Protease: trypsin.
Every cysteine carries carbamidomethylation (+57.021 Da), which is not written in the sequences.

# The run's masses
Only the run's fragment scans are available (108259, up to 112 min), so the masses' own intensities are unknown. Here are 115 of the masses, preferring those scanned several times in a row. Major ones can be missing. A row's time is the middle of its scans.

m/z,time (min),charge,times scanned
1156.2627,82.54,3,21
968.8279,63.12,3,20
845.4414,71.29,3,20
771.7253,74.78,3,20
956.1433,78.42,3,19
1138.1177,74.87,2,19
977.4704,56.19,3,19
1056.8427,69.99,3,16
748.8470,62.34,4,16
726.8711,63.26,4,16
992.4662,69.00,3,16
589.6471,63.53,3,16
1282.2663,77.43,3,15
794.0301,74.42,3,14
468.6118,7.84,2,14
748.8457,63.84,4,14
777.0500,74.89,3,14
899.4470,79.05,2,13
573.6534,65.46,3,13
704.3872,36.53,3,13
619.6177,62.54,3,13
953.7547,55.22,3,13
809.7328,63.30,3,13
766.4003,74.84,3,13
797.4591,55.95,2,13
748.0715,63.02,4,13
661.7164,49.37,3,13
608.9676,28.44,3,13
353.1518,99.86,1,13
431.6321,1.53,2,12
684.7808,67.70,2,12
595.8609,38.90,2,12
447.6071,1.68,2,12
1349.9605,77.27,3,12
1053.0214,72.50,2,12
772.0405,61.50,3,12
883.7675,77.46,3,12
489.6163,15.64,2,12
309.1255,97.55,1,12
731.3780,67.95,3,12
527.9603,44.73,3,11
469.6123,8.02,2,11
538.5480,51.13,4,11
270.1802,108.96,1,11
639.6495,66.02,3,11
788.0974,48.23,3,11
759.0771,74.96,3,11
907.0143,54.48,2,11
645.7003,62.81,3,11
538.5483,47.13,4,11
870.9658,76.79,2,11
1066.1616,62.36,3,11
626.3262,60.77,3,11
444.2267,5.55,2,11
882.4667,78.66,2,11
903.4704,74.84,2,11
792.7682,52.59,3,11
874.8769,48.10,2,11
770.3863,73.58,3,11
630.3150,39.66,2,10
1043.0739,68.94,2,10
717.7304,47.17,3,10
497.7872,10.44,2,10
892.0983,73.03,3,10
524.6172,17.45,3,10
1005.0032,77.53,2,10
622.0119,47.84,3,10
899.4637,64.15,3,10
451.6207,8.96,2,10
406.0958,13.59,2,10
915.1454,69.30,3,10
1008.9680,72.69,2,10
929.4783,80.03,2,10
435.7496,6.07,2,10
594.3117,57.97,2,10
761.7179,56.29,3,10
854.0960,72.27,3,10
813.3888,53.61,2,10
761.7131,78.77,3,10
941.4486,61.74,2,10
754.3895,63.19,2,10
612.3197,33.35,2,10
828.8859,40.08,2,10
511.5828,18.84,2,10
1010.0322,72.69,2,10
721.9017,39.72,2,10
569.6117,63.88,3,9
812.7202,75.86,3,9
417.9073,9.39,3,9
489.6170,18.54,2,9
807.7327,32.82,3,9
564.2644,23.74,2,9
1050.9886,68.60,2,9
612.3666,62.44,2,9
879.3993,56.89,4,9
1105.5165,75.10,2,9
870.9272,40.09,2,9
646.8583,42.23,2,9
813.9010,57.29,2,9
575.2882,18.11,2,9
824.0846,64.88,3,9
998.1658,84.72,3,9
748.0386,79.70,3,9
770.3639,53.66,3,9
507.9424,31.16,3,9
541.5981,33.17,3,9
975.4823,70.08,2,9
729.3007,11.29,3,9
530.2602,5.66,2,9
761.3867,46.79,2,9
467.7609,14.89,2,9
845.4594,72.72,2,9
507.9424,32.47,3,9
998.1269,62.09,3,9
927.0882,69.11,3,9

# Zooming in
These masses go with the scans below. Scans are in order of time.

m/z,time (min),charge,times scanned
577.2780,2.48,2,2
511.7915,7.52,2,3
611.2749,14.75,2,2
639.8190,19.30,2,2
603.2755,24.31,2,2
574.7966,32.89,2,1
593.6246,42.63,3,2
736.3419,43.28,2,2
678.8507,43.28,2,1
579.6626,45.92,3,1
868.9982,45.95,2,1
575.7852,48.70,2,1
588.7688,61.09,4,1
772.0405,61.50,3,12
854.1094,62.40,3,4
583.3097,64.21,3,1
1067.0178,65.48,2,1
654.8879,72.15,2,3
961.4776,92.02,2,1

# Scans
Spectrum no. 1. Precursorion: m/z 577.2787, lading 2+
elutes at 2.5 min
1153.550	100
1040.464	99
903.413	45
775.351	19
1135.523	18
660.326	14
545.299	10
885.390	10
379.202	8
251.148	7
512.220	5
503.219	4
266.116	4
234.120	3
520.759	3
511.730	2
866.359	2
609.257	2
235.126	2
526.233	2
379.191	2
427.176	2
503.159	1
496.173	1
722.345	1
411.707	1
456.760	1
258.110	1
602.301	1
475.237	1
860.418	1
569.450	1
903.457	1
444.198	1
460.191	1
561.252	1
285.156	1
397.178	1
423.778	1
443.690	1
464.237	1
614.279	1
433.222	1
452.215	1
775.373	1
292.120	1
Candidate sequences: {"IHQDDIQER": "99%"}
Peak labels:
1153.550	100 [precursor]
1040.464	99 [y8]
903.413	45 [y7]
775.351	19 [y6]
1135.523	18 [?]
660.326	14 [y5]
545.299	10 [y4]
885.390	10 [y7-H2O]
379.202	8 [b3]
251.148	7 [b2]
512.220	5 [y8-NH3^2+]
503.219	4 [?]
266.116	4 [?]
234.120	3 [?]
520.759	3 [?]
511.730	2 [y8-H2O^2+]
866.359	2 [?]
609.257	2 [b5]
235.126	2 [?]
526.233	2 [?]
379.191	2 [?]
427.176	2 [?]
503.159	1 [?]
496.173	1 [internal HQDD]
722.345	1 [b6]
411.707	1 [?]
456.760	1 [?]
258.110	1 [?]
602.301	1 [?]
475.237	1 [?]
860.418	1 [?]
569.450	1 [?]
903.457	1 [?]
444.198	1 [?]
460.191	1 [?]
561.252	1 [?]
285.156	1 [?]
397.178	1 [?]
423.778	1 [?]
443.690	1 [y7-NH3^2+]
464.237	1 [?]
614.279	1 [?]
433.222	1 [?]
452.215	1 [?]
775.373	1 [?]
292.120	1 [?]

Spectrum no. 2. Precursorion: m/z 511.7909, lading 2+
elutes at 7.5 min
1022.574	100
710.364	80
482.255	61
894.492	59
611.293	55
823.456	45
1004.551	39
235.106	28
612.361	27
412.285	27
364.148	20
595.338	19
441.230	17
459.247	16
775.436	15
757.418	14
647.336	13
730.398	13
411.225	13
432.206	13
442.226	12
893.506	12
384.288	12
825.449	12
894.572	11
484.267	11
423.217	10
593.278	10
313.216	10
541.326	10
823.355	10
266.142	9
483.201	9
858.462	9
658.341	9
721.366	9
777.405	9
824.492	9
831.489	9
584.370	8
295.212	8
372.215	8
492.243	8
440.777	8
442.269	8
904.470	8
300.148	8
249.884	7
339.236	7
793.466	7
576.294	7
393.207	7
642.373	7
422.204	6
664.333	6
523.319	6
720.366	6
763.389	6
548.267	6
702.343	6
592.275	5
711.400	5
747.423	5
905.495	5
Candidate sequences: {"KALVEAYTK": "99%"}
Peak labels:
1022.574	100 [precursor]
710.364	80 [y6]
482.255	61 [y4]
894.492	59 [y8]
611.293	55 [y5]
823.456	45 [y7]
1004.551	39 [?]
235.106	28 [internal AY]
612.361	27 [b6]
412.285	27 [b4]
364.148	20 [internal EAY]
595.338	19 [b6-NH3]
441.230	17 [?]
459.247	16 [?]
775.436	15 [b7]
757.418	14 [b7-H2O]
647.336	13 [?]
730.398	13 [?]
411.225	13 [y3]
432.206	13 [?]
442.226	12 [?]
893.506	12 [?]
384.288	12 [?]
825.449	12 [?]
894.572	11 [?]
484.267	11 [?]
423.217	10 [?]
593.278	10 [y5-H2O]
313.216	10 [b3]
541.326	10 [b5]
823.355	10 [?]
266.142	9 [?]
483.201	9 [?]
858.462	9 [b8-H2O]
658.341	9 [?]
721.366	9 [?]
777.405	9 [?]
824.492	9 [?]
831.489	9 [?]
584.370	8 [a6]
295.212	8 [b3-H2O]
372.215	8 [?]
492.243	8 [?]
440.777	8 [?]
442.269	8 [?]
904.470	8 [?]
300.148	8 [?]
249.884	7 [?]
339.236	7 [?]
793.466	7 [?]
576.294	7 [?]
393.207	7 [y3-H2O]
642.373	7 [?]
422.204	6 [?]
664.333	6 [?]
523.319	6 [b5-H2O]
720.366	6 [?]
763.389	6 [?]
548.267	6 [?]
702.343	6 [?]
592.275	5 [?]
711.400	5 [?]
747.423	5 [?]
905.495	5 [?]

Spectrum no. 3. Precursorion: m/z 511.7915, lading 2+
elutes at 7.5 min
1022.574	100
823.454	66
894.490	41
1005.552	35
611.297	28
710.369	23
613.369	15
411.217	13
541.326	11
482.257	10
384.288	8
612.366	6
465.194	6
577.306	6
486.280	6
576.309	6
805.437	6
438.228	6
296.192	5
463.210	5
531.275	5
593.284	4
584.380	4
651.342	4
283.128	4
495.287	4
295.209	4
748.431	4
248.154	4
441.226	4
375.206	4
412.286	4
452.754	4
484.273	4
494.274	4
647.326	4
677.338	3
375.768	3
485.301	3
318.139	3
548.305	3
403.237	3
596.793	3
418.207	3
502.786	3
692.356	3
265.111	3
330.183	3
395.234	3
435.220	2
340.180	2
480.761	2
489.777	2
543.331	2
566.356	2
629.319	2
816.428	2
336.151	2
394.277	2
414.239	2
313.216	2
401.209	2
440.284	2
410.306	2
The same precursor as scan 2 and at about the same time. Shared peaks include scan 2's b5, b6, y3, y4, y5, y6, y7 and y8.
Candidate sequences: {"KALVEAYTK": "99%"}
Peak labels:
1022.574	100 [precursor]
823.454	66 [y7]
894.490	41 [y8]
1005.552	35 [?]
611.297	28 [y5]
710.369	23 [y6]
613.369	15 [?]
411.217	13 [y3]
541.326	11 [b5]
482.257	10 [y4]
384.288	8 [?]
612.366	6 [b6]
465.194	6 [internal EAYT]
577.306	6 [?]
486.280	6 [?]
576.309	6 [?]
805.437	6 [y7-H2O]
438.228	6 [?]
296.192	5 [b3-NH3]
463.210	5 [?]
531.275	5 [?]
593.284	4 [y5-H2O]
584.380	4 [?]
651.342	4 [?]
283.128	4 [?]
495.287	4 [?]
295.209	4 [b3-H2O]
748.431	4 [?]
248.154	4 [y2]
441.226	4 [?]
375.206	4 [?]
412.286	4 [b4]
452.754	4 [?]
484.273	4 [?]
494.274	4 [?]
647.326	4 [?]
677.338	3 [?]
375.768	3 [?]
485.301	3 [?]
318.139	3 [internal AYT-H2O]
548.305	3 [?]
403.237	3 [?]
596.793	3 [?]
418.207	3 [?]
502.786	3 [precursor-H2O^2+]
692.356	3 [y6-H2O]
265.111	3 [?]
330.183	3 [?]
395.234	3 [?]
435.220	2 [?]
340.180	2 [?]
480.761	2 [?]
489.777	2 [?]
543.331	2 [?]
566.356	2 [?]
629.319	2 [?]
816.428	2 [?]
336.151	2 [internal AYT]
394.277	2 [b4-H2O]
414.239	2 [?]
313.216	2 [b3]
401.209	2 [?]
440.284	2 [?]
410.306	2 [?]

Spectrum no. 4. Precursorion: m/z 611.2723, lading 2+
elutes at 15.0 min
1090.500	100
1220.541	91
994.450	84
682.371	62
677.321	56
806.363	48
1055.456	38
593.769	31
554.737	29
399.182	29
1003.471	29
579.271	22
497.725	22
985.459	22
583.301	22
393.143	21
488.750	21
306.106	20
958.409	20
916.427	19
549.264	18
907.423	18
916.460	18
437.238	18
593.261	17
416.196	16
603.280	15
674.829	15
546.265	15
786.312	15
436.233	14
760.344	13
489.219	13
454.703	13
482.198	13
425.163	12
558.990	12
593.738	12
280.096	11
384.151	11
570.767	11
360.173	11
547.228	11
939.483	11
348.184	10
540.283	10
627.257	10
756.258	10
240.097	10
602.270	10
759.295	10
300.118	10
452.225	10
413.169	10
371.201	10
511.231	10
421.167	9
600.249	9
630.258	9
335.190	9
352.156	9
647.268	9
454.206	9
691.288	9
Candidate sequences: {"MSSSM(ox)VFTTSK": "99%"}
Peak labels:
1090.500	100 [y10]
1220.541	91 [?]
994.450	84 [?]
682.371	62 [y6]
677.321	56 [?]
806.363	48 [?]
1055.456	38 [?]
593.769	31 [?]
554.737	29 [?]
399.182	29 [?]
1003.471	29 [y9]
579.271	22 [precursor-CH4SO^2+]
497.725	22 [?]
985.459	22 [y9-H2O]
583.301	22 [y5]
393.143	21 [b4]
488.750	21 [?]
306.106	20 [b3]
958.409	20 [?]
916.427	19 [?]
549.264	18 [?]
907.423	18 [?]
916.460	18 [y8]
437.238	18 [?]
593.261	17 [?]
416.196	16 [?]
603.280	15 [?]
674.829	15 [?]
546.265	15 [?]
786.312	15 [b7]
436.233	14 [y4]
760.344	13 [?]
489.219	13 [?]
454.703	13 [?]
482.198	13 [?]
425.163	12 [?]
558.990	12 [?]
593.738	12 [?]
280.096	11 [?]
384.151	11 [?]
570.767	11 [?]
360.173	11 [?]
547.228	11 [?]
939.483	11 [?]
348.184	10 [?]
540.283	10 [?]
627.257	10 [?]
756.258	10 [?]
240.097	10 [?]
602.270	10 [precursor-H2O^2+]
759.295	10 [?]
300.118	10 [?]
452.225	10 [?]
413.169	10 [?]
371.201	10 [?]
511.231	10 [?]
421.167	9 [?]
600.249	9 [?]
630.258	9 [?]
335.190	9 [y3]
352.156	9 [?]
647.268	9 [?]
454.206	9 [?]
691.288	9 [?]

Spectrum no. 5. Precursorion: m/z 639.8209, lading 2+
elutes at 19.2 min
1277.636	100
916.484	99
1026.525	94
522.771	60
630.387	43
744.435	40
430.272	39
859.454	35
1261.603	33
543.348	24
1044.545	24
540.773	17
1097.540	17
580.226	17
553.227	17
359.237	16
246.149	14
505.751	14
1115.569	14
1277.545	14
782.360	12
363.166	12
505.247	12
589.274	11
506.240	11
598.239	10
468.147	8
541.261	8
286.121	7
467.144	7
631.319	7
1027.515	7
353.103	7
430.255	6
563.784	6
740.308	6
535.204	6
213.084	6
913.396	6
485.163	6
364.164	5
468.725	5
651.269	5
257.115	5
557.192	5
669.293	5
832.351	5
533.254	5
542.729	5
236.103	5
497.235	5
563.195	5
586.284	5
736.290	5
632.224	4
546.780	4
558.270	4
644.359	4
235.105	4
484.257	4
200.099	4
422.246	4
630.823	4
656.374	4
Candidate sequences: {"YAQGDNSLAIAR": "99%"}
Peak labels:
1277.636	100 [?]
916.484	99 [y9]
1026.525	94 [y10-H2O]
522.771	60 [y10^2+]
630.387	43 [y6]
744.435	40 [y7]
430.272	39 [y4]
859.454	35 [y8]
1261.603	33 [?]
543.348	24 [y5]
1044.545	24 [y10]
540.773	17 [?]
1097.540	17 [y11-H2O]
580.226	17 [?]
553.227	17 [?]
359.237	16 [y3]
246.149	14 [?]
505.751	14 [?]
1115.569	14 [y11]
1277.545	14 [?]
782.360	12 [?]
363.166	12 [b3]
505.247	12 [?]
589.274	11 [?]
506.240	11 [?]
598.239	10 [?]
468.147	8 [?]
541.261	8 [?]
286.121	7 [?]
467.144	7 [?]
631.319	7 [precursor-NH3^2+]
1027.515	7 [y10-NH3]
353.103	7 [?]
430.255	6 [?]
563.784	6 [?]
740.308	6 [?]
535.204	6 [b5]
213.084	6 [?]
913.396	6 [?]
485.163	6 [?]
364.164	5 [?]
468.725	5 [?]
651.269	5 [?]
257.115	5 [?]
557.192	5 [?]
669.293	5 [?]
832.351	5 [b8-NH3]
533.254	5 [?]
542.729	5 [?]
236.103	5 [?]
497.235	5 [?]
563.195	5 [?]
586.284	5 [?]
736.290	5 [b7]
632.224	4 [b6-NH3]
546.780	4 [?]
558.270	4 [?]
644.359	4 [?]
235.105	4 [b2]
484.257	4 [?]
200.099	4 [?]
422.246	4 [?]
630.823	4 [precursor-H2O^2+]
656.374	4 [?]

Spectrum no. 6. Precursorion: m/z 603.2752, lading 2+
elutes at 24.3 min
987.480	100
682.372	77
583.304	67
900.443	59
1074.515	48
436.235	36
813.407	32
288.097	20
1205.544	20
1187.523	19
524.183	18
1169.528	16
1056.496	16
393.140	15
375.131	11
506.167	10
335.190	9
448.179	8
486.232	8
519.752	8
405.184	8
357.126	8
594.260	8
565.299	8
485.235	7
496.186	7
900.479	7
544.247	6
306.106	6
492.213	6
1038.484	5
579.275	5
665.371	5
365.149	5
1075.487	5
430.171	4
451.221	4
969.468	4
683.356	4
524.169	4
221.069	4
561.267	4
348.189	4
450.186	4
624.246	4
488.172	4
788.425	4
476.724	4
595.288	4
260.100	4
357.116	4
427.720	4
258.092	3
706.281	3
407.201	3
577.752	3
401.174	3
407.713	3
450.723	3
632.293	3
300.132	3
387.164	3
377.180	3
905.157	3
Against scan 4, this peptide measures about 15.99 Da lighter. The peaks in common include that scan's b3, b4, y3, y4, y5 and y6. Shifted by that mass: scan 4's y9 to 987.48, y10 to 1074.52.
Candidate sequences: {"MSSSMVFTTSK": "99%"}
Peak labels:
987.480	100 [y9]
682.372	77 [y6]
583.304	67 [y5]
900.443	59 [y8]
1074.515	48 [y10]
436.235	36 [y4]
813.407	32 [y7]
288.097	20 [b3-H2O]
1205.544	20 [precursor]
1187.523	19 [?]
524.183	18 [b5]
1169.528	16 [?]
1056.496	16 [y10-H2O]
393.140	15 [b4]
375.131	11 [b4-H2O]
506.167	10 [b5-H2O]
335.190	9 [y3]
448.179	8 [?]
486.232	8 [?]
519.752	8 [?]
405.184	8 [?]
357.126	8 [?]
594.260	8 [precursor-H2O^2+]
565.299	8 [y5-H2O]
485.235	7 [y9-H2O^2+]
496.186	7 [a5]
900.479	7 [?]
544.247	6 [?]
306.106	6 [b3]
492.213	6 [?]
1038.484	5 [?]
579.275	5 [?]
665.371	5 [?]
365.149	5 [a4]
1075.487	5 [?]
430.171	4 [?]
451.221	4 [?]
969.468	4 [y9-H2O]
683.356	4 [?]
524.169	4 [?]
221.069	4 [?]
561.267	4 [?]
348.189	4 [internal VFT]
450.186	4 [?]
624.246	4 [?]
488.172	4 [?]
788.425	4 [?]
476.724	4 [?]
595.288	4 [?]
260.100	4 [?]
357.116	4 [?]
427.720	4 [?]
258.092	3 [?]
706.281	3 [?]
407.201	3 [?]
577.752	3 [?]
401.174	3 [?]
407.713	3 [?]
450.723	3 [y8^2+]
632.293	3 [?]
300.132	3 [?]
387.164	3 [?]
377.180	3 [?]
905.157	3 [?]

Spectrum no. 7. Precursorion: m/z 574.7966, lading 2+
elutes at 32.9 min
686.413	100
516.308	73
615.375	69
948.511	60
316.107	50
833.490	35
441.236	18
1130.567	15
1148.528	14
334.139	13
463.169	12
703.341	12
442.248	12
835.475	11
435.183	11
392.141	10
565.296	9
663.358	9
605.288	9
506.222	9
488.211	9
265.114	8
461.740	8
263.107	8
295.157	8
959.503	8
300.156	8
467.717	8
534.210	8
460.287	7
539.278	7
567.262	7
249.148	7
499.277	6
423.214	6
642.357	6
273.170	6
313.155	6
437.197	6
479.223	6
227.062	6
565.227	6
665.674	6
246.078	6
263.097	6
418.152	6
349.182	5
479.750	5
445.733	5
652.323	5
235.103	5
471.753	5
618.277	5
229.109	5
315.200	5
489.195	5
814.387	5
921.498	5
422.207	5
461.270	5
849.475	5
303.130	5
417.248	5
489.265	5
Candidate sequences: {"AEDFAVGNVVK": "99%"}
Peak labels:
686.413	100 [y7]
516.308	73 [y5]
615.375	69 [y6]
948.511	60 [y9]
316.107	50 [b3]
833.490	35 [y8]
441.236	18 [?]
1130.567	15 [?]
1148.528	14 [?]
334.139	13 [internal DFA]
463.169	12 [b4]
703.341	12 [?]
442.248	12 [?]
835.475	11 [?]
435.183	11 [a4]
392.141	10 [internal EDF]
565.296	9 [?]
663.358	9 [?]
605.288	9 [?]
506.222	9 [a5]
488.211	9 [?]
265.114	8 [?]
461.740	8 [?]
263.107	8 [?]
295.157	8 [?]
959.503	8 [?]
300.156	8 [?]
467.717	8 [?]
534.210	8 [b5]
460.287	7 [?]
539.278	7 [y10^2+]
567.262	7 [?]
249.148	7 [?]
499.277	6 [y5-NH3]
423.214	6 [?]
642.357	6 [?]
273.170	6 [?]
313.155	6 [?]
437.197	6 [?]
479.223	6 [?]
227.062	6 [?]
565.227	6 [?]
665.674	6 [?]
246.078	6 [?]
263.097	6 [?]
418.152	6 [?]
349.182	5 [?]
479.750	5 [?]
445.733	5 [?]
652.323	5 [?]
235.103	5 [?]
471.753	5 [?]
618.277	5 [?]
229.109	5 [?]
315.200	5 [?]
489.195	5 [?]
814.387	5 [?]
921.498	5 [?]
422.207	5 [?]
461.270	5 [?]
849.475	5 [?]
303.130	5 [?]
417.248	5 [y8^2+]
489.265	5 [?]

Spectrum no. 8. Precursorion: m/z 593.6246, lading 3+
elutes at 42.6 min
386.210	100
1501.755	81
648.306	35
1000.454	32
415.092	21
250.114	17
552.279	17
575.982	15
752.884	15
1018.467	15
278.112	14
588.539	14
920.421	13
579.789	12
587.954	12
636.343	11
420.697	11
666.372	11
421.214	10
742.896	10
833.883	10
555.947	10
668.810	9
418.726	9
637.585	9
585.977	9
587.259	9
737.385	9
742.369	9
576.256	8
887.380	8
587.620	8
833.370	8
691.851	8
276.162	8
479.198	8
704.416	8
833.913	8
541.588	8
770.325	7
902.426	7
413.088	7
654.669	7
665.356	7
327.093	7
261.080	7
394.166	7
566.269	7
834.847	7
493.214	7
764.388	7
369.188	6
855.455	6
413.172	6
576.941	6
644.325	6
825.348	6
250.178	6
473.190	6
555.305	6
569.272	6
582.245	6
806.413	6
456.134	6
Candidate sequences: {"NYTEIKGDPLFDPNR": "98%"}
Peak labels:
386.210	100 [y3]
1501.755	81 [y13]
648.306	35 [y5]
1000.454	32 [b9-H2O]
415.092	21 [?]
250.114	17 [a2]
552.279	17 [?]
575.982	15 [?]
752.884	15 [?]
1018.467	15 [b9]
278.112	14 [b2]
588.539	14 [?]
920.421	13 [?]
579.789	12 [y10^2+]
587.954	12 [precursor-NH3^3+]
636.343	11 [y11^2+]
420.697	11 [?]
666.372	11 [?]
421.214	10 [y7-NH3^2+]
742.896	10 [?]
833.883	10 [?]
555.947	10 [?]
668.810	9 [?]
418.726	9 [?]
637.585	9 [?]
585.977	9 [?]
587.259	9 [?]
737.385	9 [?]
742.369	9 [y13-H2O^2+]
576.256	8 [?]
887.380	8 [?]
587.620	8 [precursor-H2O^3+]
833.370	8 [?]
691.851	8 [y12-H2O^2+]
276.162	8 [?]
479.198	8 [?]
704.416	8 [?]
833.913	8 [?]
541.588	8 [?]
770.325	7 [?]
902.426	7 [?]
413.088	7 [?]
654.669	7 [?]
665.356	7 [?]
327.093	7 [?]
261.080	7 [?]
394.166	7 [?]
566.269	7 [?]
834.847	7 [?]
493.214	7 [?]
764.388	7 [?]
369.188	6 [y3-NH3]
855.455	6 [?]
413.172	6 [?]
576.941	6 [?]
644.325	6 [?]
825.348	6 [?]
250.178	6 [?]
473.190	6 [?]
555.305	6 [?]
569.272	6 [?]
582.245	6 [?]
806.413	6 [b7]
456.134	6 [?]

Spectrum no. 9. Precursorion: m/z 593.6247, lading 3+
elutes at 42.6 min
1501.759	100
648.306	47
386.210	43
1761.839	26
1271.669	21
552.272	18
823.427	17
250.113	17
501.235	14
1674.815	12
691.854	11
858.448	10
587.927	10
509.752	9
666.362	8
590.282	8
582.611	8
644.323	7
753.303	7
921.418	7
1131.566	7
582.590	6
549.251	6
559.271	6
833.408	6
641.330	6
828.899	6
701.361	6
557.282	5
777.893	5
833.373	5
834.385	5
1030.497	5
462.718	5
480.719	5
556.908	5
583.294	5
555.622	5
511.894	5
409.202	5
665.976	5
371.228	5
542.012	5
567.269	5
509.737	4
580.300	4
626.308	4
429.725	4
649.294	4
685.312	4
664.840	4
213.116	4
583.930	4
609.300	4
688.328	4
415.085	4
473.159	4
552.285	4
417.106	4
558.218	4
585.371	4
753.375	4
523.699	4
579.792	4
The same precursor as scan 8 and at about the same time. Recurring here: that scan's y3, y5, y10^2+ and y13.
Candidate sequences: {"NYTEIKGDPLFDPNR": "99%"}
Peak labels:
1501.759	100 [y13]
648.306	47 [y5]
386.210	43 [y3]
1761.839	26 [?]
1271.669	21 [y11]
552.272	18 [?]
823.427	17 [?]
250.113	17 [?]
501.235	14 [y4]
1674.815	12 [?]
691.854	11 [y12-H2O^2+]
858.448	10 [y7]
587.927	10 [?]
509.752	9 [b9^2+]
666.362	8 [?]
590.282	8 [?]
582.611	8 [?]
644.323	7 [?]
753.303	7 [?]
921.418	7 [b8]
1131.566	7 [b10]
582.590	6 [?]
549.251	6 [?]
559.271	6 [?]
833.408	6 [?]
641.330	6 [?]
828.899	6 [?]
701.361	6 [?]
557.282	5 [b10-H2O^2+]
777.893	5 [?]
833.373	5 [?]
834.385	5 [?]
1030.497	5 [y9]
462.718	5 [?]
480.719	5 [?]
556.908	5 [?]
583.294	5 [?]
555.622	5 [?]
511.894	5 [?]
409.202	5 [?]
665.976	5 [?]
371.228	5 [internal EIK]
542.012	5 [?]
567.269	5 [?]
509.737	4 [?]
580.300	4 [?]
626.308	4 [?]
429.725	4 [y7^2+]
649.294	4 [?]
685.312	4 [?]
664.840	4 [?]
213.116	4 [?]
583.930	4 [?]
609.300	4 [?]
688.328	4 [b12-H2O^2+]
415.085	4 [?]
473.159	4 [?]
552.285	4 [?]
417.106	4 [?]
558.218	4 [?]
585.371	4 [?]
753.375	4 [?]
523.699	4 [?]
579.792	4 [y10^2+]

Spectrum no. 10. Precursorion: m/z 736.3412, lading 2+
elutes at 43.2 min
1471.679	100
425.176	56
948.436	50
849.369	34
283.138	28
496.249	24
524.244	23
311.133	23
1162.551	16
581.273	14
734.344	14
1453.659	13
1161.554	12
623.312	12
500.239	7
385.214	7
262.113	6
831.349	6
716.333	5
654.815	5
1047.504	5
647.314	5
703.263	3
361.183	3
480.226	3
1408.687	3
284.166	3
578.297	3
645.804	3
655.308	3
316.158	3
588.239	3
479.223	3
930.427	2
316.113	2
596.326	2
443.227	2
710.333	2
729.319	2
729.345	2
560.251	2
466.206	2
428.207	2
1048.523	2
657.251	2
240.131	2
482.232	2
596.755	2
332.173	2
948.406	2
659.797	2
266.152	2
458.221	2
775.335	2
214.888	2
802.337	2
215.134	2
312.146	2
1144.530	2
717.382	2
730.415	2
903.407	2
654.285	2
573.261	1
Candidate sequences: {"YFNVVDSFDTHK": "99%"}
Peak labels:
1471.679	100 [precursor]
425.176	56 [b3]
948.436	50 [y8]
849.369	34 [y7]
283.138	28 [a2]
496.249	24 [a4]
524.244	23 [b4]
311.133	23 [b2]
1162.551	16 [y10 13C]
581.273	14 [y10^2+]
734.344	14 [y6]
1453.659	13 [?]
1161.554	12 [y10]
623.312	12 [b5]
500.239	7 [y4]
385.214	7 [y3]
262.113	6 [?]
831.349	6 [y7-H2O]
716.333	5 [y6-H2O]
654.815	5 [y11^2+]
1047.504	5 [y9]
647.314	5 [y5]
703.263	3 [?]
361.183	3 [internal FNV]
480.226	3 [?]
1408.687	3 [?]
284.166	3 [y2]
578.297	3 [?]
645.804	3 [y11-H2O^2+]
655.308	3 [?]
316.158	3 [?]
588.239	3 [?]
479.223	3 [?]
930.427	2 [y8-H2O]
316.113	2 [?]
596.326	2 [?]
443.227	2 [?]
710.333	2 [?]
729.319	2 [?]
729.345	2 [?]
560.251	2 [?]
466.206	2 [y8-NH3^2+]
428.207	2 [internal NVVD]
1048.523	2 [?]
657.251	2 [?]
240.131	2 [?]
482.232	2 [y4-H2O]
596.755	2 [?]
332.173	2 [?]
948.406	2 [?]
659.797	2 [?]
266.152	2 [?]
458.221	2 [?]
775.335	2 [?]
214.888	2 [?]
802.337	2 [?]
215.134	2 [?]
312.146	2 [?]
1144.530	2 [y10-NH3]
717.382	2 [?]
730.415	2 [?]
903.407	2 [?]
654.285	2 [b11-H2O^2+]
573.261	1 [?]

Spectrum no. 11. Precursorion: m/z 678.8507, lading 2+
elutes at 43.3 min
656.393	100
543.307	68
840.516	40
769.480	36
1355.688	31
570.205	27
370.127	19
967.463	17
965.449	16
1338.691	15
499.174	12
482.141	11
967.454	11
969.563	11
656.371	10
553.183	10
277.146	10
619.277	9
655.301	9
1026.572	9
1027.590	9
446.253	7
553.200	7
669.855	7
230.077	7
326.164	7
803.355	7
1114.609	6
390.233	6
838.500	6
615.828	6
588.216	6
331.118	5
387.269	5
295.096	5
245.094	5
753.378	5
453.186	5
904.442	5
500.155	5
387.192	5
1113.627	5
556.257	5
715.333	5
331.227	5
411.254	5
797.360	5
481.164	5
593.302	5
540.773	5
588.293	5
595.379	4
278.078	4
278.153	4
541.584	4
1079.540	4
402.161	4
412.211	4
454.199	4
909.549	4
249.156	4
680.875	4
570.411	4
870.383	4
Candidate sequences: {"ENSGEAILPDIAK": "99%"}
Peak labels:
656.393	100 [y6]
543.307	68 [y5]
840.516	40 [y8]
769.480	36 [y7]
1355.688	31 [?]
570.205	27 [b6-H2O]
370.127	19 [b4-H2O]
967.463	17 [?]
965.449	16 [?]
1338.691	15 [?]
499.174	12 [b5-H2O]
482.141	11 [?]
967.454	11 [?]
969.563	11 [y9]
656.371	10 [?]
553.183	10 [?]
277.146	10 [?]
619.277	9 [?]
655.301	9 [?]
1026.572	9 [y10]
1027.590	9 [?]
446.253	7 [y4]
553.200	7 [?]
669.855	7 [precursor-H2O^2+]
230.077	7 [?]
326.164	7 [?]
803.355	7 [?]
1114.609	6 [?]
390.233	6 [?]
838.500	6 [?]
615.828	6 [?]
588.216	6 [b6]
331.118	5 [b3]
387.269	5 [?]
295.096	5 [?]
245.094	5 [?]
753.378	5 [?]
453.186	5 [?]
904.442	5 [?]
500.155	5 [b5-NH3]
387.192	5 [?]
1113.627	5 [y11]
556.257	5 [?]
715.333	5 [?]
331.227	5 [y3]
411.254	5 [?]
797.360	5 [b8-NH3]
481.164	5 [?]
593.302	5 [?]
540.773	5 [?]
588.293	5 [?]
595.379	4 [?]
278.078	4 [?]
278.153	4 [?]
541.584	4 [?]
1079.540	4 [?]
402.161	4 [?]
412.211	4 [?]
454.199	4 [?]
909.549	4 [?]
249.156	4 [?]
680.875	4 [?]
570.411	4 [?]
870.383	4 [?]

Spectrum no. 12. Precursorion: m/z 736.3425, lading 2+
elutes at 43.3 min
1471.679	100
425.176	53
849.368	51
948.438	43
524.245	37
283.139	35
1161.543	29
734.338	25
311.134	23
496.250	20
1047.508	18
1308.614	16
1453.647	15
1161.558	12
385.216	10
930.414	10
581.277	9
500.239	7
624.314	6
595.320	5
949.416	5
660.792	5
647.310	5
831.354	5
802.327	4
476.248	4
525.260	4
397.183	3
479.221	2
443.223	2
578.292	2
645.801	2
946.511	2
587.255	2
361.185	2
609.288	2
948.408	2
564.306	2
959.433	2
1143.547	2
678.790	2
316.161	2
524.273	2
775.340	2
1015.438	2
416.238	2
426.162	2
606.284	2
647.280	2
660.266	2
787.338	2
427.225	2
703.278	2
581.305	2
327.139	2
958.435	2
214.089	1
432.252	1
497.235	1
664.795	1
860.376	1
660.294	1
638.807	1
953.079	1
The same precursor as scan 10 and at about the same time. Shared peaks include that scan's y4, y5, y6, y7, y8, y9, y10 and y10^2+.
Candidate sequences: {"YFNVVDSFDTHK": "99%"}
Peak labels:
1471.679	100 [precursor]
425.176	53 [b3]
849.368	51 [y7]
948.438	43 [y8]
524.245	37 [b4]
283.139	35 [a2]
1161.543	29 [?]
734.338	25 [y6]
311.134	23 [b2]
496.250	20 [a4]
1047.508	18 [y9]
1308.614	16 [y11]
1453.647	15 [?]
1161.558	12 [y10]
385.216	10 [y3]
930.414	10 [y8-H2O]
581.277	9 [y10^2+]
500.239	7 [y4]
624.314	6 [?]
595.320	5 [?]
949.416	5 [?]
660.792	5 [?]
647.310	5 [y5]
831.354	5 [y7-H2O]
802.327	4 [?]
476.248	4 [?]
525.260	4 [?]
397.183	3 [a3]
479.221	2 [?]
443.223	2 [?]
578.292	2 [?]
645.801	2 [y11-H2O^2+]
946.511	2 [?]
587.255	2 [?]
361.185	2 [internal FNV]
609.288	2 [?]
948.408	2 [?]
564.306	2 [?]
959.433	2 [?]
1143.547	2 [y10-H2O]
678.790	2 [?]
316.161	2 [?]
524.273	2 [?]
775.340	2 [?]
1015.438	2 [?]
416.238	2 [?]
426.162	2 [?]
606.284	2 [b5-NH3]
647.280	2 [?]
660.266	2 [?]
787.338	2 [?]
427.225	2 [?]
703.278	2 [?]
581.305	2 [?]
327.139	2 [?]
958.435	2 [?]
214.089	1 [?]
432.252	1 [?]
497.235	1 [?]
664.795	1 [?]
860.376	1 [?]
660.294	1 [?]
638.807	1 [?]
953.079	1 [?]

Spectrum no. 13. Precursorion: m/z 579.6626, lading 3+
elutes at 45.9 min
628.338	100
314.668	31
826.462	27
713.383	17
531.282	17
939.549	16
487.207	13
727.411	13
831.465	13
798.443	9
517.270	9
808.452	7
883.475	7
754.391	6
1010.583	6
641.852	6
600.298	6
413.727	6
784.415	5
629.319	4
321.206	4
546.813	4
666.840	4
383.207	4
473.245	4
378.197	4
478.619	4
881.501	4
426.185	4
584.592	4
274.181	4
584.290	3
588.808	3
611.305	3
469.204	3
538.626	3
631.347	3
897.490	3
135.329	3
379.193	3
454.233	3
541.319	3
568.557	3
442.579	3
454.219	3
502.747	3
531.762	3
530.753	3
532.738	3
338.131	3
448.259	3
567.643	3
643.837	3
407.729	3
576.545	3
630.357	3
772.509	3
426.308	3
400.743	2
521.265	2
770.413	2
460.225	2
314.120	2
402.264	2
Candidate sequences: {"LIKENDIIAVPGAEVR": "90%"}
Peak labels:
628.338	100 [y6]
314.668	31 [y6^2+]
826.462	27 [b7]
713.383	17 [b6]
531.282	17 [y5]
939.549	16 [b8]
487.207	13 [?]
727.411	13 [y7]
831.465	13 [?]
798.443	9 [y8]
517.270	9 [?]
808.452	7 [b7-H2O]
883.475	7 [?]
754.391	6 [?]
1010.583	6 [b9]
641.852	6 [?]
600.298	6 [?]
413.727	6 [b7^2+]
784.415	5 [?]
629.319	4 [?]
321.206	4 [?]
546.813	4 [b10-NH3^2+]
666.840	4 [?]
383.207	4 [?]
473.245	4 [?]
378.197	4 [?]
478.619	4 [?]
881.501	4 [?]
426.185	4 [?]
584.592	4 [?]
274.181	4 [y2]
584.290	3 [?]
588.808	3 [?]
611.305	3 [y6-NH3]
469.204	3 [?]
538.626	3 [?]
631.347	3 [?]
897.490	3 [?]
135.329	3 [?]
379.193	3 [?]
454.233	3 [?]
541.319	3 [?]
568.557	3 [?]
442.579	3 [?]
454.219	3 [?]
502.747	3 [?]
531.762	3 [?]
530.753	3 [?]
532.738	3 [?]
338.131	3 [?]
448.259	3 [?]
567.643	3 [?]
643.837	3 [?]
407.729	3 [?]
576.545	3 [?]
630.357	3 [?]
772.509	3 [?]
426.308	3 [?]
400.743	2 [?]
521.265	2 [?]
770.413	2 [?]
460.225	2 [?]
314.120	2 [?]
402.264	2 [?]

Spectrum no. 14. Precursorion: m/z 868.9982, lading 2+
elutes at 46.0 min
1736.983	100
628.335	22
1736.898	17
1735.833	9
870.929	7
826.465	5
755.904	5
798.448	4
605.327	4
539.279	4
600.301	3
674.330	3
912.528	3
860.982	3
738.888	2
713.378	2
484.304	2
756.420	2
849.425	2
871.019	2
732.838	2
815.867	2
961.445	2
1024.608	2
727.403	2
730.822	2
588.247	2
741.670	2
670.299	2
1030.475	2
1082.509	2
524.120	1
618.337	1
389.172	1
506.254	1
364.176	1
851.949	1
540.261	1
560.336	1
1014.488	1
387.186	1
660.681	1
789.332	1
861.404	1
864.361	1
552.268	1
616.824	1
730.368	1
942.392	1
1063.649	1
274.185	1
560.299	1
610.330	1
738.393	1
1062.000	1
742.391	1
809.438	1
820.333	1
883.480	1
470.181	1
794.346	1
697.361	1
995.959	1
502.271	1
The same neutral mass as scan 13, at another charge and at about the same time. Recurring here: scan 13's b6, b7, y2, y6, y7 and y8.
Candidate sequences: {"LIKENDIIAVPGAEVR": "99%"}
Peak labels:
1736.983	100 [precursor]
628.335	22 [y6]
1736.898	17 [?]
1735.833	9 [?]
870.929	7 [?]
826.465	5 [b7]
755.904	5 [y14^2+]
798.448	4 [y8]
605.327	4 [?]
539.279	4 [?]
600.301	3 [?]
674.330	3 [?]
912.528	3 [?]
860.982	3 [?]
738.888	2 [?]
713.378	2 [b6]
484.304	2 [b4]
756.420	2 [?]
849.425	2 [?]
871.019	2 [?]
732.838	2 [?]
815.867	2 [?]
961.445	2 [?]
1024.608	2 [y10]
727.403	2 [y7]
730.822	2 [?]
588.247	2 [?]
741.670	2 [?]
670.299	2 [?]
1030.475	2 [?]
1082.509	2 [?]
524.120	1 [?]
618.337	1 [y12-H2O^2+]
389.172	1 [?]
506.254	1 [?]
364.176	1 [?]
851.949	1 [?]
540.261	1 [?]
560.336	1 [?]
1014.488	1 [?]
387.186	1 [?]
660.681	1 [?]
789.332	1 [?]
861.404	1 [?]
864.361	1 [?]
552.268	1 [?]
616.824	1 [?]
730.368	1 [?]
942.392	1 [?]
1063.649	1 [?]
274.185	1 [y2]
560.299	1 [?]
610.330	1 [y6-H2O]
738.393	1 [?]
1062.000	1 [?]
742.391	1 [?]
809.438	1 [b7-NH3]
820.333	1 [?]
883.480	1 [?]
470.181	1 [?]
794.346	1 [?]
697.361	1 [?]
995.959	1 [?]
502.271	1 [?]

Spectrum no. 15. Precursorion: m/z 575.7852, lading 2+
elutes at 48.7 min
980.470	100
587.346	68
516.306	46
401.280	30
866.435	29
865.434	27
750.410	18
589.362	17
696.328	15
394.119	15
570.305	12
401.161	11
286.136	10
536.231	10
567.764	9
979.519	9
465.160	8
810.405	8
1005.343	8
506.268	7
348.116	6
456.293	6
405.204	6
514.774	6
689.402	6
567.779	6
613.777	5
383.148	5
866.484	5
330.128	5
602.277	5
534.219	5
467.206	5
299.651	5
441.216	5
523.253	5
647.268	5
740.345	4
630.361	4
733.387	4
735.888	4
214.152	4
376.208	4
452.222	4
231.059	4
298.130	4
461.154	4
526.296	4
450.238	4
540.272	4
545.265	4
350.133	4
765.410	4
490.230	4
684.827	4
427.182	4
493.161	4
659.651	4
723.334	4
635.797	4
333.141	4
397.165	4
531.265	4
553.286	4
Candidate sequences: {"AVDDYADLLR": "99%"}
Peak labels:
980.470	100 [y8]
587.346	68 [y5]
516.306	46 [y4]
401.280	30 [y3]
866.435	29 [y7 13C]
865.434	27 [y7]
750.410	18 [y6]
589.362	17 [?]
696.328	15 [?]
394.119	15 [internal DDY]
570.305	12 [?]
401.161	11 [b4]
286.136	10 [b3]
536.231	10 [?]
567.764	9 [?]
979.519	9 [?]
465.160	8 [internal DDYA]
810.405	8 [?]
1005.343	8 [?]
506.268	7 [?]
348.116	6 [?]
456.293	6 [?]
405.204	6 [?]
514.774	6 [?]
689.402	6 [?]
567.779	6 [?]
613.777	5 [?]
383.148	5 [b4-H2O]
866.484	5 [?]
330.128	5 [internal VDD]
602.277	5 [?]
534.219	5 [?]
467.206	5 [?]
299.651	5 [?]
441.216	5 [?]
523.253	5 [?]
647.268	5 [?]
740.345	4 [?]
630.361	4 [?]
733.387	4 [y6-NH3]
735.888	4 [?]
214.152	4 [?]
376.208	4 [?]
452.222	4 [?]
231.059	4 [internal DD]
298.130	4 [?]
461.154	4 [?]
526.296	4 [?]
450.238	4 [?]
540.272	4 [y9^2+]
545.265	4 [?]
350.133	4 [internal DYA]
765.410	4 [?]
490.230	4 [?]
684.827	4 [?]
427.182	4 [?]
493.161	4 [?]
659.651	4 [?]
723.334	4 [?]
635.797	4 [?]
333.141	4 [?]
397.165	4 [?]
531.265	4 [y9-H2O^2+]
553.286	4 [?]

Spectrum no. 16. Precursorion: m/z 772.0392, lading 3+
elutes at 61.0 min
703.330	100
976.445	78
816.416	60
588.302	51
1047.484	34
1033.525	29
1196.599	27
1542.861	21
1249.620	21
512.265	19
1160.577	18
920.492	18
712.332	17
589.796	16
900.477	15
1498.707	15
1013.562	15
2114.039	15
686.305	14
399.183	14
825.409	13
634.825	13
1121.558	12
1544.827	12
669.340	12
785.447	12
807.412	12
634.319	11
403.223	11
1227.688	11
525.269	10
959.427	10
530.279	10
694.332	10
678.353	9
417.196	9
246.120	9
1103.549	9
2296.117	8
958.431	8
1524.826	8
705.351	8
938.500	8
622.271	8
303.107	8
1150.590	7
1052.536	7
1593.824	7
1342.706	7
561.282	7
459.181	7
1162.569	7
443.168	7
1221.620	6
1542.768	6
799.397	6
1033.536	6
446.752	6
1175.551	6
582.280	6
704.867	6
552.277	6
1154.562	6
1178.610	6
Candidate sequences: {"EAGGFLHLINSGAACLDANGQAK": "99%"}
Peak labels:
703.330	100 [y7]
976.445	78 [y9]
816.416	60 [y8]
588.302	51 [y6]
1047.484	34 [y10]
1033.525	29 [?]
1196.599	27 [b12]
1542.861	21 [?]
1249.620	21 [b13-H2O]
512.265	19 [?]
1160.577	18 [?]
920.492	18 [b9-H2O]
712.332	17 [b7]
589.796	16 [b12-H2O^2+]
900.477	15 [?]
1498.707	15 [b15]
1013.562	15 [?]
2114.039	15 [y21]
686.305	14 [y7-NH3]
399.183	14 [?]
825.409	13 [b8]
634.825	13 [b13^2+ 13C]
1121.558	12 [b11-H2O]
1544.827	12 [?]
669.340	12 [?]
785.447	12 [?]
807.412	12 [b8-H2O]
634.319	11 [b13^2+]
403.223	11 [y4]
1227.688	11 [?]
525.269	10 [?]
959.427	10 [y9-NH3]
530.279	10 [?]
694.332	10 [b7-H2O]
678.353	9 [?]
417.196	9 [?]
246.120	9 [?]
1103.549	9 [?]
2296.117	8 [?]
958.431	8 [y9-H2O]
1524.826	8 [?]
705.351	8 [y21^3+]
938.500	8 [b9]
622.271	8 [?]
303.107	8 [?]
1150.590	7 [?]
1052.536	7 [b10]
1593.824	7 [?]
1342.706	7 [?]
561.282	7 [b11-H2O^2+]
459.181	7 [?]
1162.569	7 [?]
443.168	7 [?]
1221.620	6 [?]
1542.768	6 [?]
799.397	6 [y8-NH3]
1033.536	6 [?]
446.752	6 [?]
1175.551	6 [y12]
582.280	6 [?]
704.867	6 [?]
552.277	6 [?]
1154.562	6 [?]
1178.610	6 [b12-H2O]

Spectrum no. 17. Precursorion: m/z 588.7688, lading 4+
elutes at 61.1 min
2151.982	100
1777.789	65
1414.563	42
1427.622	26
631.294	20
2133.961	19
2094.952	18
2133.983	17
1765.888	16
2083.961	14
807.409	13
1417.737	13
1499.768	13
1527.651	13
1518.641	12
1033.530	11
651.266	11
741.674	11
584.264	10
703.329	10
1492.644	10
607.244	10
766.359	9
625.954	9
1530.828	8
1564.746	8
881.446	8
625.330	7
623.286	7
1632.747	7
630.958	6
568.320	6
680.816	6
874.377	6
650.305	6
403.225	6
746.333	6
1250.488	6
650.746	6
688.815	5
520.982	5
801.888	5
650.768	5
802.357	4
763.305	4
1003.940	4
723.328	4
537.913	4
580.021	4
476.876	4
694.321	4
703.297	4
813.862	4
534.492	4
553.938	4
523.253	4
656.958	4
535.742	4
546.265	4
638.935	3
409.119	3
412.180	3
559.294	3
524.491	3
Candidate sequences: none found

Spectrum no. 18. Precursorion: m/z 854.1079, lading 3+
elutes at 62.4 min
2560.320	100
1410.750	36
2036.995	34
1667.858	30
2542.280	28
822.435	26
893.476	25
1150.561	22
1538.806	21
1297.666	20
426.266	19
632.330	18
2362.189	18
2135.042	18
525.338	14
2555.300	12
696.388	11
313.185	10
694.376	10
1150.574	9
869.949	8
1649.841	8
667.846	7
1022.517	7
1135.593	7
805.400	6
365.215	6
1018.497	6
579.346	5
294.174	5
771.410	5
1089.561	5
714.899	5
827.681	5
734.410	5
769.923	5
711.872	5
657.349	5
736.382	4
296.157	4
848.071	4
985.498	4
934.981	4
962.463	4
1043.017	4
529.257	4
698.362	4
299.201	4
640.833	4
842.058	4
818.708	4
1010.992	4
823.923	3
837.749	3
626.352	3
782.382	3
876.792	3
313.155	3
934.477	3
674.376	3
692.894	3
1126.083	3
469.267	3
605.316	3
Candidate sequences: {"VVNIVNGADKESALQEAQDTLAFK": "99%"}
Peak labels:
2560.320	100 [precursor]
1410.750	36 [b14]
2036.995	34 [?]
1667.858	30 [b16]
2542.280	28 [?]
822.435	26 [y7]
893.476	25 [y8]
1150.561	22 [?]
1538.806	21 [b15]
1297.666	20 [b13]
426.266	19 [b4]
632.330	18 [y11^2+]
2362.189	18 [y22]
2135.042	18 [y20]
525.338	14 [b5]
2555.300	12 [?]
696.388	11 [?]
313.185	10 [b3]
694.376	10 [y6]
1150.574	9 [y10]
869.949	8 [b17^2+]
1649.841	8 [b16-H2O]
667.846	7 [y12^2+]
1022.517	7 [y9]
1135.593	7 [?]
805.400	6 [y7-NH3]
365.215	6 [y3]
1018.497	6 [y19^2+]
579.346	5 [y5]
294.174	5 [?]
771.410	5 [?]
1089.561	5 [b21-H2O^2+]
714.899	5 [?]
827.681	5 [?]
734.410	5 [?]
769.923	5 [b15^2+]
711.872	5 [?]
657.349	5 [?]
736.382	4 [?]
296.157	4 [b3-NH3]
848.071	4 [?]
985.498	4 [?]
934.981	4 [?]
962.463	4 [?]
1043.017	4 [?]
529.257	4 [?]
698.362	4 [?]
299.201	4 [?]
640.833	4 [b13-NH3^2+]
842.058	4 [?]
818.708	4 [?]
1010.992	4 [?]
823.923	3 [?]
837.749	3 [?]
626.352	3 [?]
782.382	3 [?]
876.792	3 [?]
313.155	3 [?]
934.477	3 [?]
674.376	3 [?]
692.894	3 [?]
1126.083	3 [?]
469.267	3 [?]
605.316	3 [b12-NH3^2+]

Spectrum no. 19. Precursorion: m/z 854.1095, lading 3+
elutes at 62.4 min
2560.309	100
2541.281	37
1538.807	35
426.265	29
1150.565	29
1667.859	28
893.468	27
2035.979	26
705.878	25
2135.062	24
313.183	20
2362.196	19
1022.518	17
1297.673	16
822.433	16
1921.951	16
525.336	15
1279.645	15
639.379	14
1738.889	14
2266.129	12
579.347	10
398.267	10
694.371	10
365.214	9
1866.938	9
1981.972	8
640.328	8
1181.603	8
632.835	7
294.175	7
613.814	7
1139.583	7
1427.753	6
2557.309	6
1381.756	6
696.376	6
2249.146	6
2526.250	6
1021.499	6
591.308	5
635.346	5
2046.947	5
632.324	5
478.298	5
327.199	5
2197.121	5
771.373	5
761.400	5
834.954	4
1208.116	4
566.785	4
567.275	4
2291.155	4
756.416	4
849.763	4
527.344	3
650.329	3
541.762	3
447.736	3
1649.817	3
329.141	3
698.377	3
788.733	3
Same precursor as scan 18 and at about the same time. Shared peaks include scan 18's y6, y7, y8, y9, y10, y11^2+, y20 and y22.
Candidate sequences: {"VVNIVNGADKESALQEAQDTLAFK": "99%"}
Peak labels:
2560.309	100 [precursor]
2541.281	37 [?]
1538.807	35 [b15]
426.265	29 [b4]
1150.565	29 [y10]
1667.859	28 [b16]
893.468	27 [y8]
2035.979	26 [y19]
705.878	25 [b14^2+]
2135.062	24 [y20]
313.183	20 [b3]
2362.196	19 [y22]
1022.518	17 [y9]
1297.673	16 [b13]
822.433	16 [y7]
1921.951	16 [y18]
525.336	15 [b5]
1279.645	15 [b13-H2O]
639.379	14 [b6]
1738.889	14 [b17]
2266.129	12 [?]
579.347	10 [y5]
398.267	10 [?]
694.371	10 [y6]
365.214	9 [y3]
1866.938	9 [b18]
1981.972	8 [b19]
640.328	8 [b13-H2O^2+]
1181.603	8 [y22^2+]
632.835	7 [?]
294.175	7 [y2]
613.814	7 [b12^2+]
1139.583	7 [b11]
1427.753	6 [?]
2557.309	6 [?]
1381.756	6 [?]
696.376	6 [?]
2249.146	6 [b22-H2O]
2526.250	6 [?]
1021.499	6 [?]
591.308	5 [?]
635.346	5 [?]
2046.947	5 [?]
632.324	5 [y11^2+]
478.298	5 [y4]
327.199	5 [internal VNI]
2197.121	5 [?]
771.373	5 [?]
761.400	5 [b15-NH3^2+]
834.954	4 [?]
1208.116	4 [?]
566.785	4 [y10-H2O^2+]
567.275	4 [y10-NH3^2+]
2291.155	4 [?]
756.416	4 [?]
849.763	4 [?]
527.344	3 [?]
650.329	3 [?]
541.762	3 [?]
447.736	3 [?]
1649.817	3 [b16-H2O]
329.141	3 [internal QEA]
698.377	3 [?]
788.733	3 [?]

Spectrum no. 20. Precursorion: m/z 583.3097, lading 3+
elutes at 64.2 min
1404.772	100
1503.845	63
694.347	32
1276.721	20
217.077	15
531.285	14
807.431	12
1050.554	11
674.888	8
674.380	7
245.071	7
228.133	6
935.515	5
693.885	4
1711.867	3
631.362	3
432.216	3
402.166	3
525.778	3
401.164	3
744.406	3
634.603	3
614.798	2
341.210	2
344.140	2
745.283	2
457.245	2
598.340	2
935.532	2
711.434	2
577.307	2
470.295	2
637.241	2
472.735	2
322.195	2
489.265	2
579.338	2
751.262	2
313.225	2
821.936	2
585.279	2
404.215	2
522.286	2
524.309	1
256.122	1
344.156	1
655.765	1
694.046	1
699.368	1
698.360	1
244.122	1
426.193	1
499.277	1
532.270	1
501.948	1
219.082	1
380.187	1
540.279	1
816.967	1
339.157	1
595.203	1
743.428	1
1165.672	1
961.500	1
Candidate sequences: {"DEVGALIDKIYVQER": "99%"}
Peak labels:
1404.772	100 [y12]
1503.845	63 [y13]
694.347	32 [y5]
1276.721	20 [y10]
217.077	15 [a2]
531.285	14 [y4]
807.431	12 [y6]
1050.554	11 [y8]
674.888	8 [y11^2+ 13C]
674.380	7 [y11^2+]
245.071	7 [b2]
228.133	6 [internal VQ]
935.515	5 [?]
693.885	4 [y12-H2O^2+]
1711.867	3 [?]
631.362	3 [?]
432.216	3 [y3]
402.166	3 [?]
525.778	3 [y8^2+]
401.164	3 [b4]
744.406	3 [?]
634.603	3 [?]
614.798	2 [?]
341.210	2 [?]
344.140	2 [b3]
745.283	2 [?]
457.245	2 [?]
598.340	2 [?]
935.532	2 [y7]
711.434	2 [?]
577.307	2 [precursor-H2O^3+]
470.295	2 [internal LIDK]
637.241	2 [?]
472.735	2 [?]
322.195	2 [?]
489.265	2 [?]
579.338	2 [?]
751.262	2 [?]
313.225	2 [?]
821.936	2 [?]
585.279	2 [b6]
404.215	2 [y6^2+]
522.286	2 [?]
524.309	1 [?]
256.122	1 [?]
344.156	1 [?]
655.765	1 [?]
694.046	1 [?]
699.368	1 [?]
698.360	1 [b7]
244.122	1 [?]
426.193	1 [?]
499.277	1 [?]
532.270	1 [?]
501.948	1 [?]
219.082	1 [?]
380.187	1 [?]
540.279	1 [?]
816.967	1 [?]
339.157	1 [y5-NH3^2+]
595.203	1 [?]
743.428	1 [y13-H2O^2+]
1165.672	1 [?]
961.500	1 [?]

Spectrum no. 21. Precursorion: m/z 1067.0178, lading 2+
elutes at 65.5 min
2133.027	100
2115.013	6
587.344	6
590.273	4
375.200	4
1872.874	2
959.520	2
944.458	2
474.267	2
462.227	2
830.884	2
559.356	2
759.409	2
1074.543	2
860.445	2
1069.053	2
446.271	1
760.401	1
Candidate sequences: {"LFNVLGDTVDDGPSLEGEQK": "99%"}
Peak labels:
2133.027	100 [precursor]
2115.013	6 [?]
587.344	6 [b5]
590.273	4 [y5]
375.200	4 [b3]
1872.874	2 [y18]
959.520	2 [b9]
944.458	2 [y9]
474.267	2 [b4]
462.227	2 [?]
830.884	2 [?]
559.356	2 [a5]
759.409	2 [b7]
1074.543	2 [b10]
860.445	2 [b8]
1069.053	2 [?]
446.271	1 [a4]
760.401	1 [?]

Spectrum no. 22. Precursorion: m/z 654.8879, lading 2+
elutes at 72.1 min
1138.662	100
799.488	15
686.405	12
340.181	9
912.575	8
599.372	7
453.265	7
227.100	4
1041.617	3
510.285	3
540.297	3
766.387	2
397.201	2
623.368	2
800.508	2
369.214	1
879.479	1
Candidate sequences: {"GIPEILSPELLK": "99%"}
Peak labels:
1138.662	100 [y10]
799.488	15 [y7]
686.405	12 [y6]
340.181	9 [?]
912.575	8 [y8]
599.372	7 [y5]
453.265	7 [internal IPEI]
227.100	4 [internal PE]
1041.617	3 [y9]
510.285	3 [b5]
540.297	3 [internal PEILS]
766.387	2 [?]
397.201	2 [b4]
623.368	2 [b6]
800.508	2 [?]
369.214	1 [a4]
879.479	1 [?]

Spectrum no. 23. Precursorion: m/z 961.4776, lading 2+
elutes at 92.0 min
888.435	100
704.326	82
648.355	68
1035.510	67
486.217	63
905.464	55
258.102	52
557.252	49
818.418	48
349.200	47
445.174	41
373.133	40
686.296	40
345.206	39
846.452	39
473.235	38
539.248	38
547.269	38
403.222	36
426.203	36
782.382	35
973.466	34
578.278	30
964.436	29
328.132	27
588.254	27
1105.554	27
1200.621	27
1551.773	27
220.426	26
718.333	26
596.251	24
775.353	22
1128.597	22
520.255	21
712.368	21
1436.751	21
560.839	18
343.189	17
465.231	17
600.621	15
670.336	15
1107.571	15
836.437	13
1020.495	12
Candidate sequences: {"AADIDAFLAEAWALDTTK": "90%"}
Peak labels:
888.435	100 [b9]
704.326	82 [b7]
648.355	68 [y6]
1035.510	67 [?]
486.217	63 [b5]
905.464	55 [y8]
258.102	52 [?]
557.252	49 [b6]
818.418	48 [?]
349.200	47 [?]
445.174	41 [?]
373.133	40 [?]
686.296	40 [?]
345.206	39 [?]
846.452	39 [?]
473.235	38 [?]
539.248	38 [b6-H2O]
547.269	38 [?]
403.222	36 [?]
426.203	36 [?]
782.382	35 [?]
973.466	34 [?]
578.278	30 [?]
964.436	29 [?]
328.132	27 [?]
588.254	27 [?]
1105.554	27 [y10]
1200.621	27 [y11-H2O]
1551.773	27 [y14]
220.426	26 [?]
718.333	26 [?]
596.251	24 [?]
775.353	22 [?]
1128.597	22 [?]
520.255	21 [?]
712.368	21 [?]
1436.751	21 [y13]
560.839	18 [?]
343.189	17 [?]
465.231	17 [?]
600.621	15 [?]
670.336	15 [?]
1107.571	15 [?]
836.437	13 [?]
1020.495	12 [?]

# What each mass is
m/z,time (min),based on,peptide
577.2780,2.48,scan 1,IHQDDIQER
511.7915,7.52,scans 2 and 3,KALVEAYTK
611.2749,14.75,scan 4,MSSSM(ox)VFTTSK
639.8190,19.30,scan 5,YAQGDNSLAIAR
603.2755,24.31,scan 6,MSSSMVFTTSK
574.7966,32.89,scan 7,AEDFAVGNVVK
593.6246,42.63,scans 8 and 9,NYTEIKGDPLFDPNR
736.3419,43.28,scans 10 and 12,YFNVVDSFDTHK
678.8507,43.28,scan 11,ENSGEAILPDIAK
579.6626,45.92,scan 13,LIKENDIIAVPGAEVR
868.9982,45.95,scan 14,LIKENDIIAVPGAEVR
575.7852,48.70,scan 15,AVDDYADLLR
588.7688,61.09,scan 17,unlabelled
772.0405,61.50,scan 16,EAGGFLHLINSGAACLDANGQAK
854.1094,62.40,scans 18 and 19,VVNIVNGADKESALQEAQDTLAFK
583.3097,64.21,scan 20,DEVGALIDKIYVQER
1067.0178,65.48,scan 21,LFNVLGDTVDDGPSLEGEQK
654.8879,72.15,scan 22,GIPEILSPELLK
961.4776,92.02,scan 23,AADIDAFLAEAWALDTTK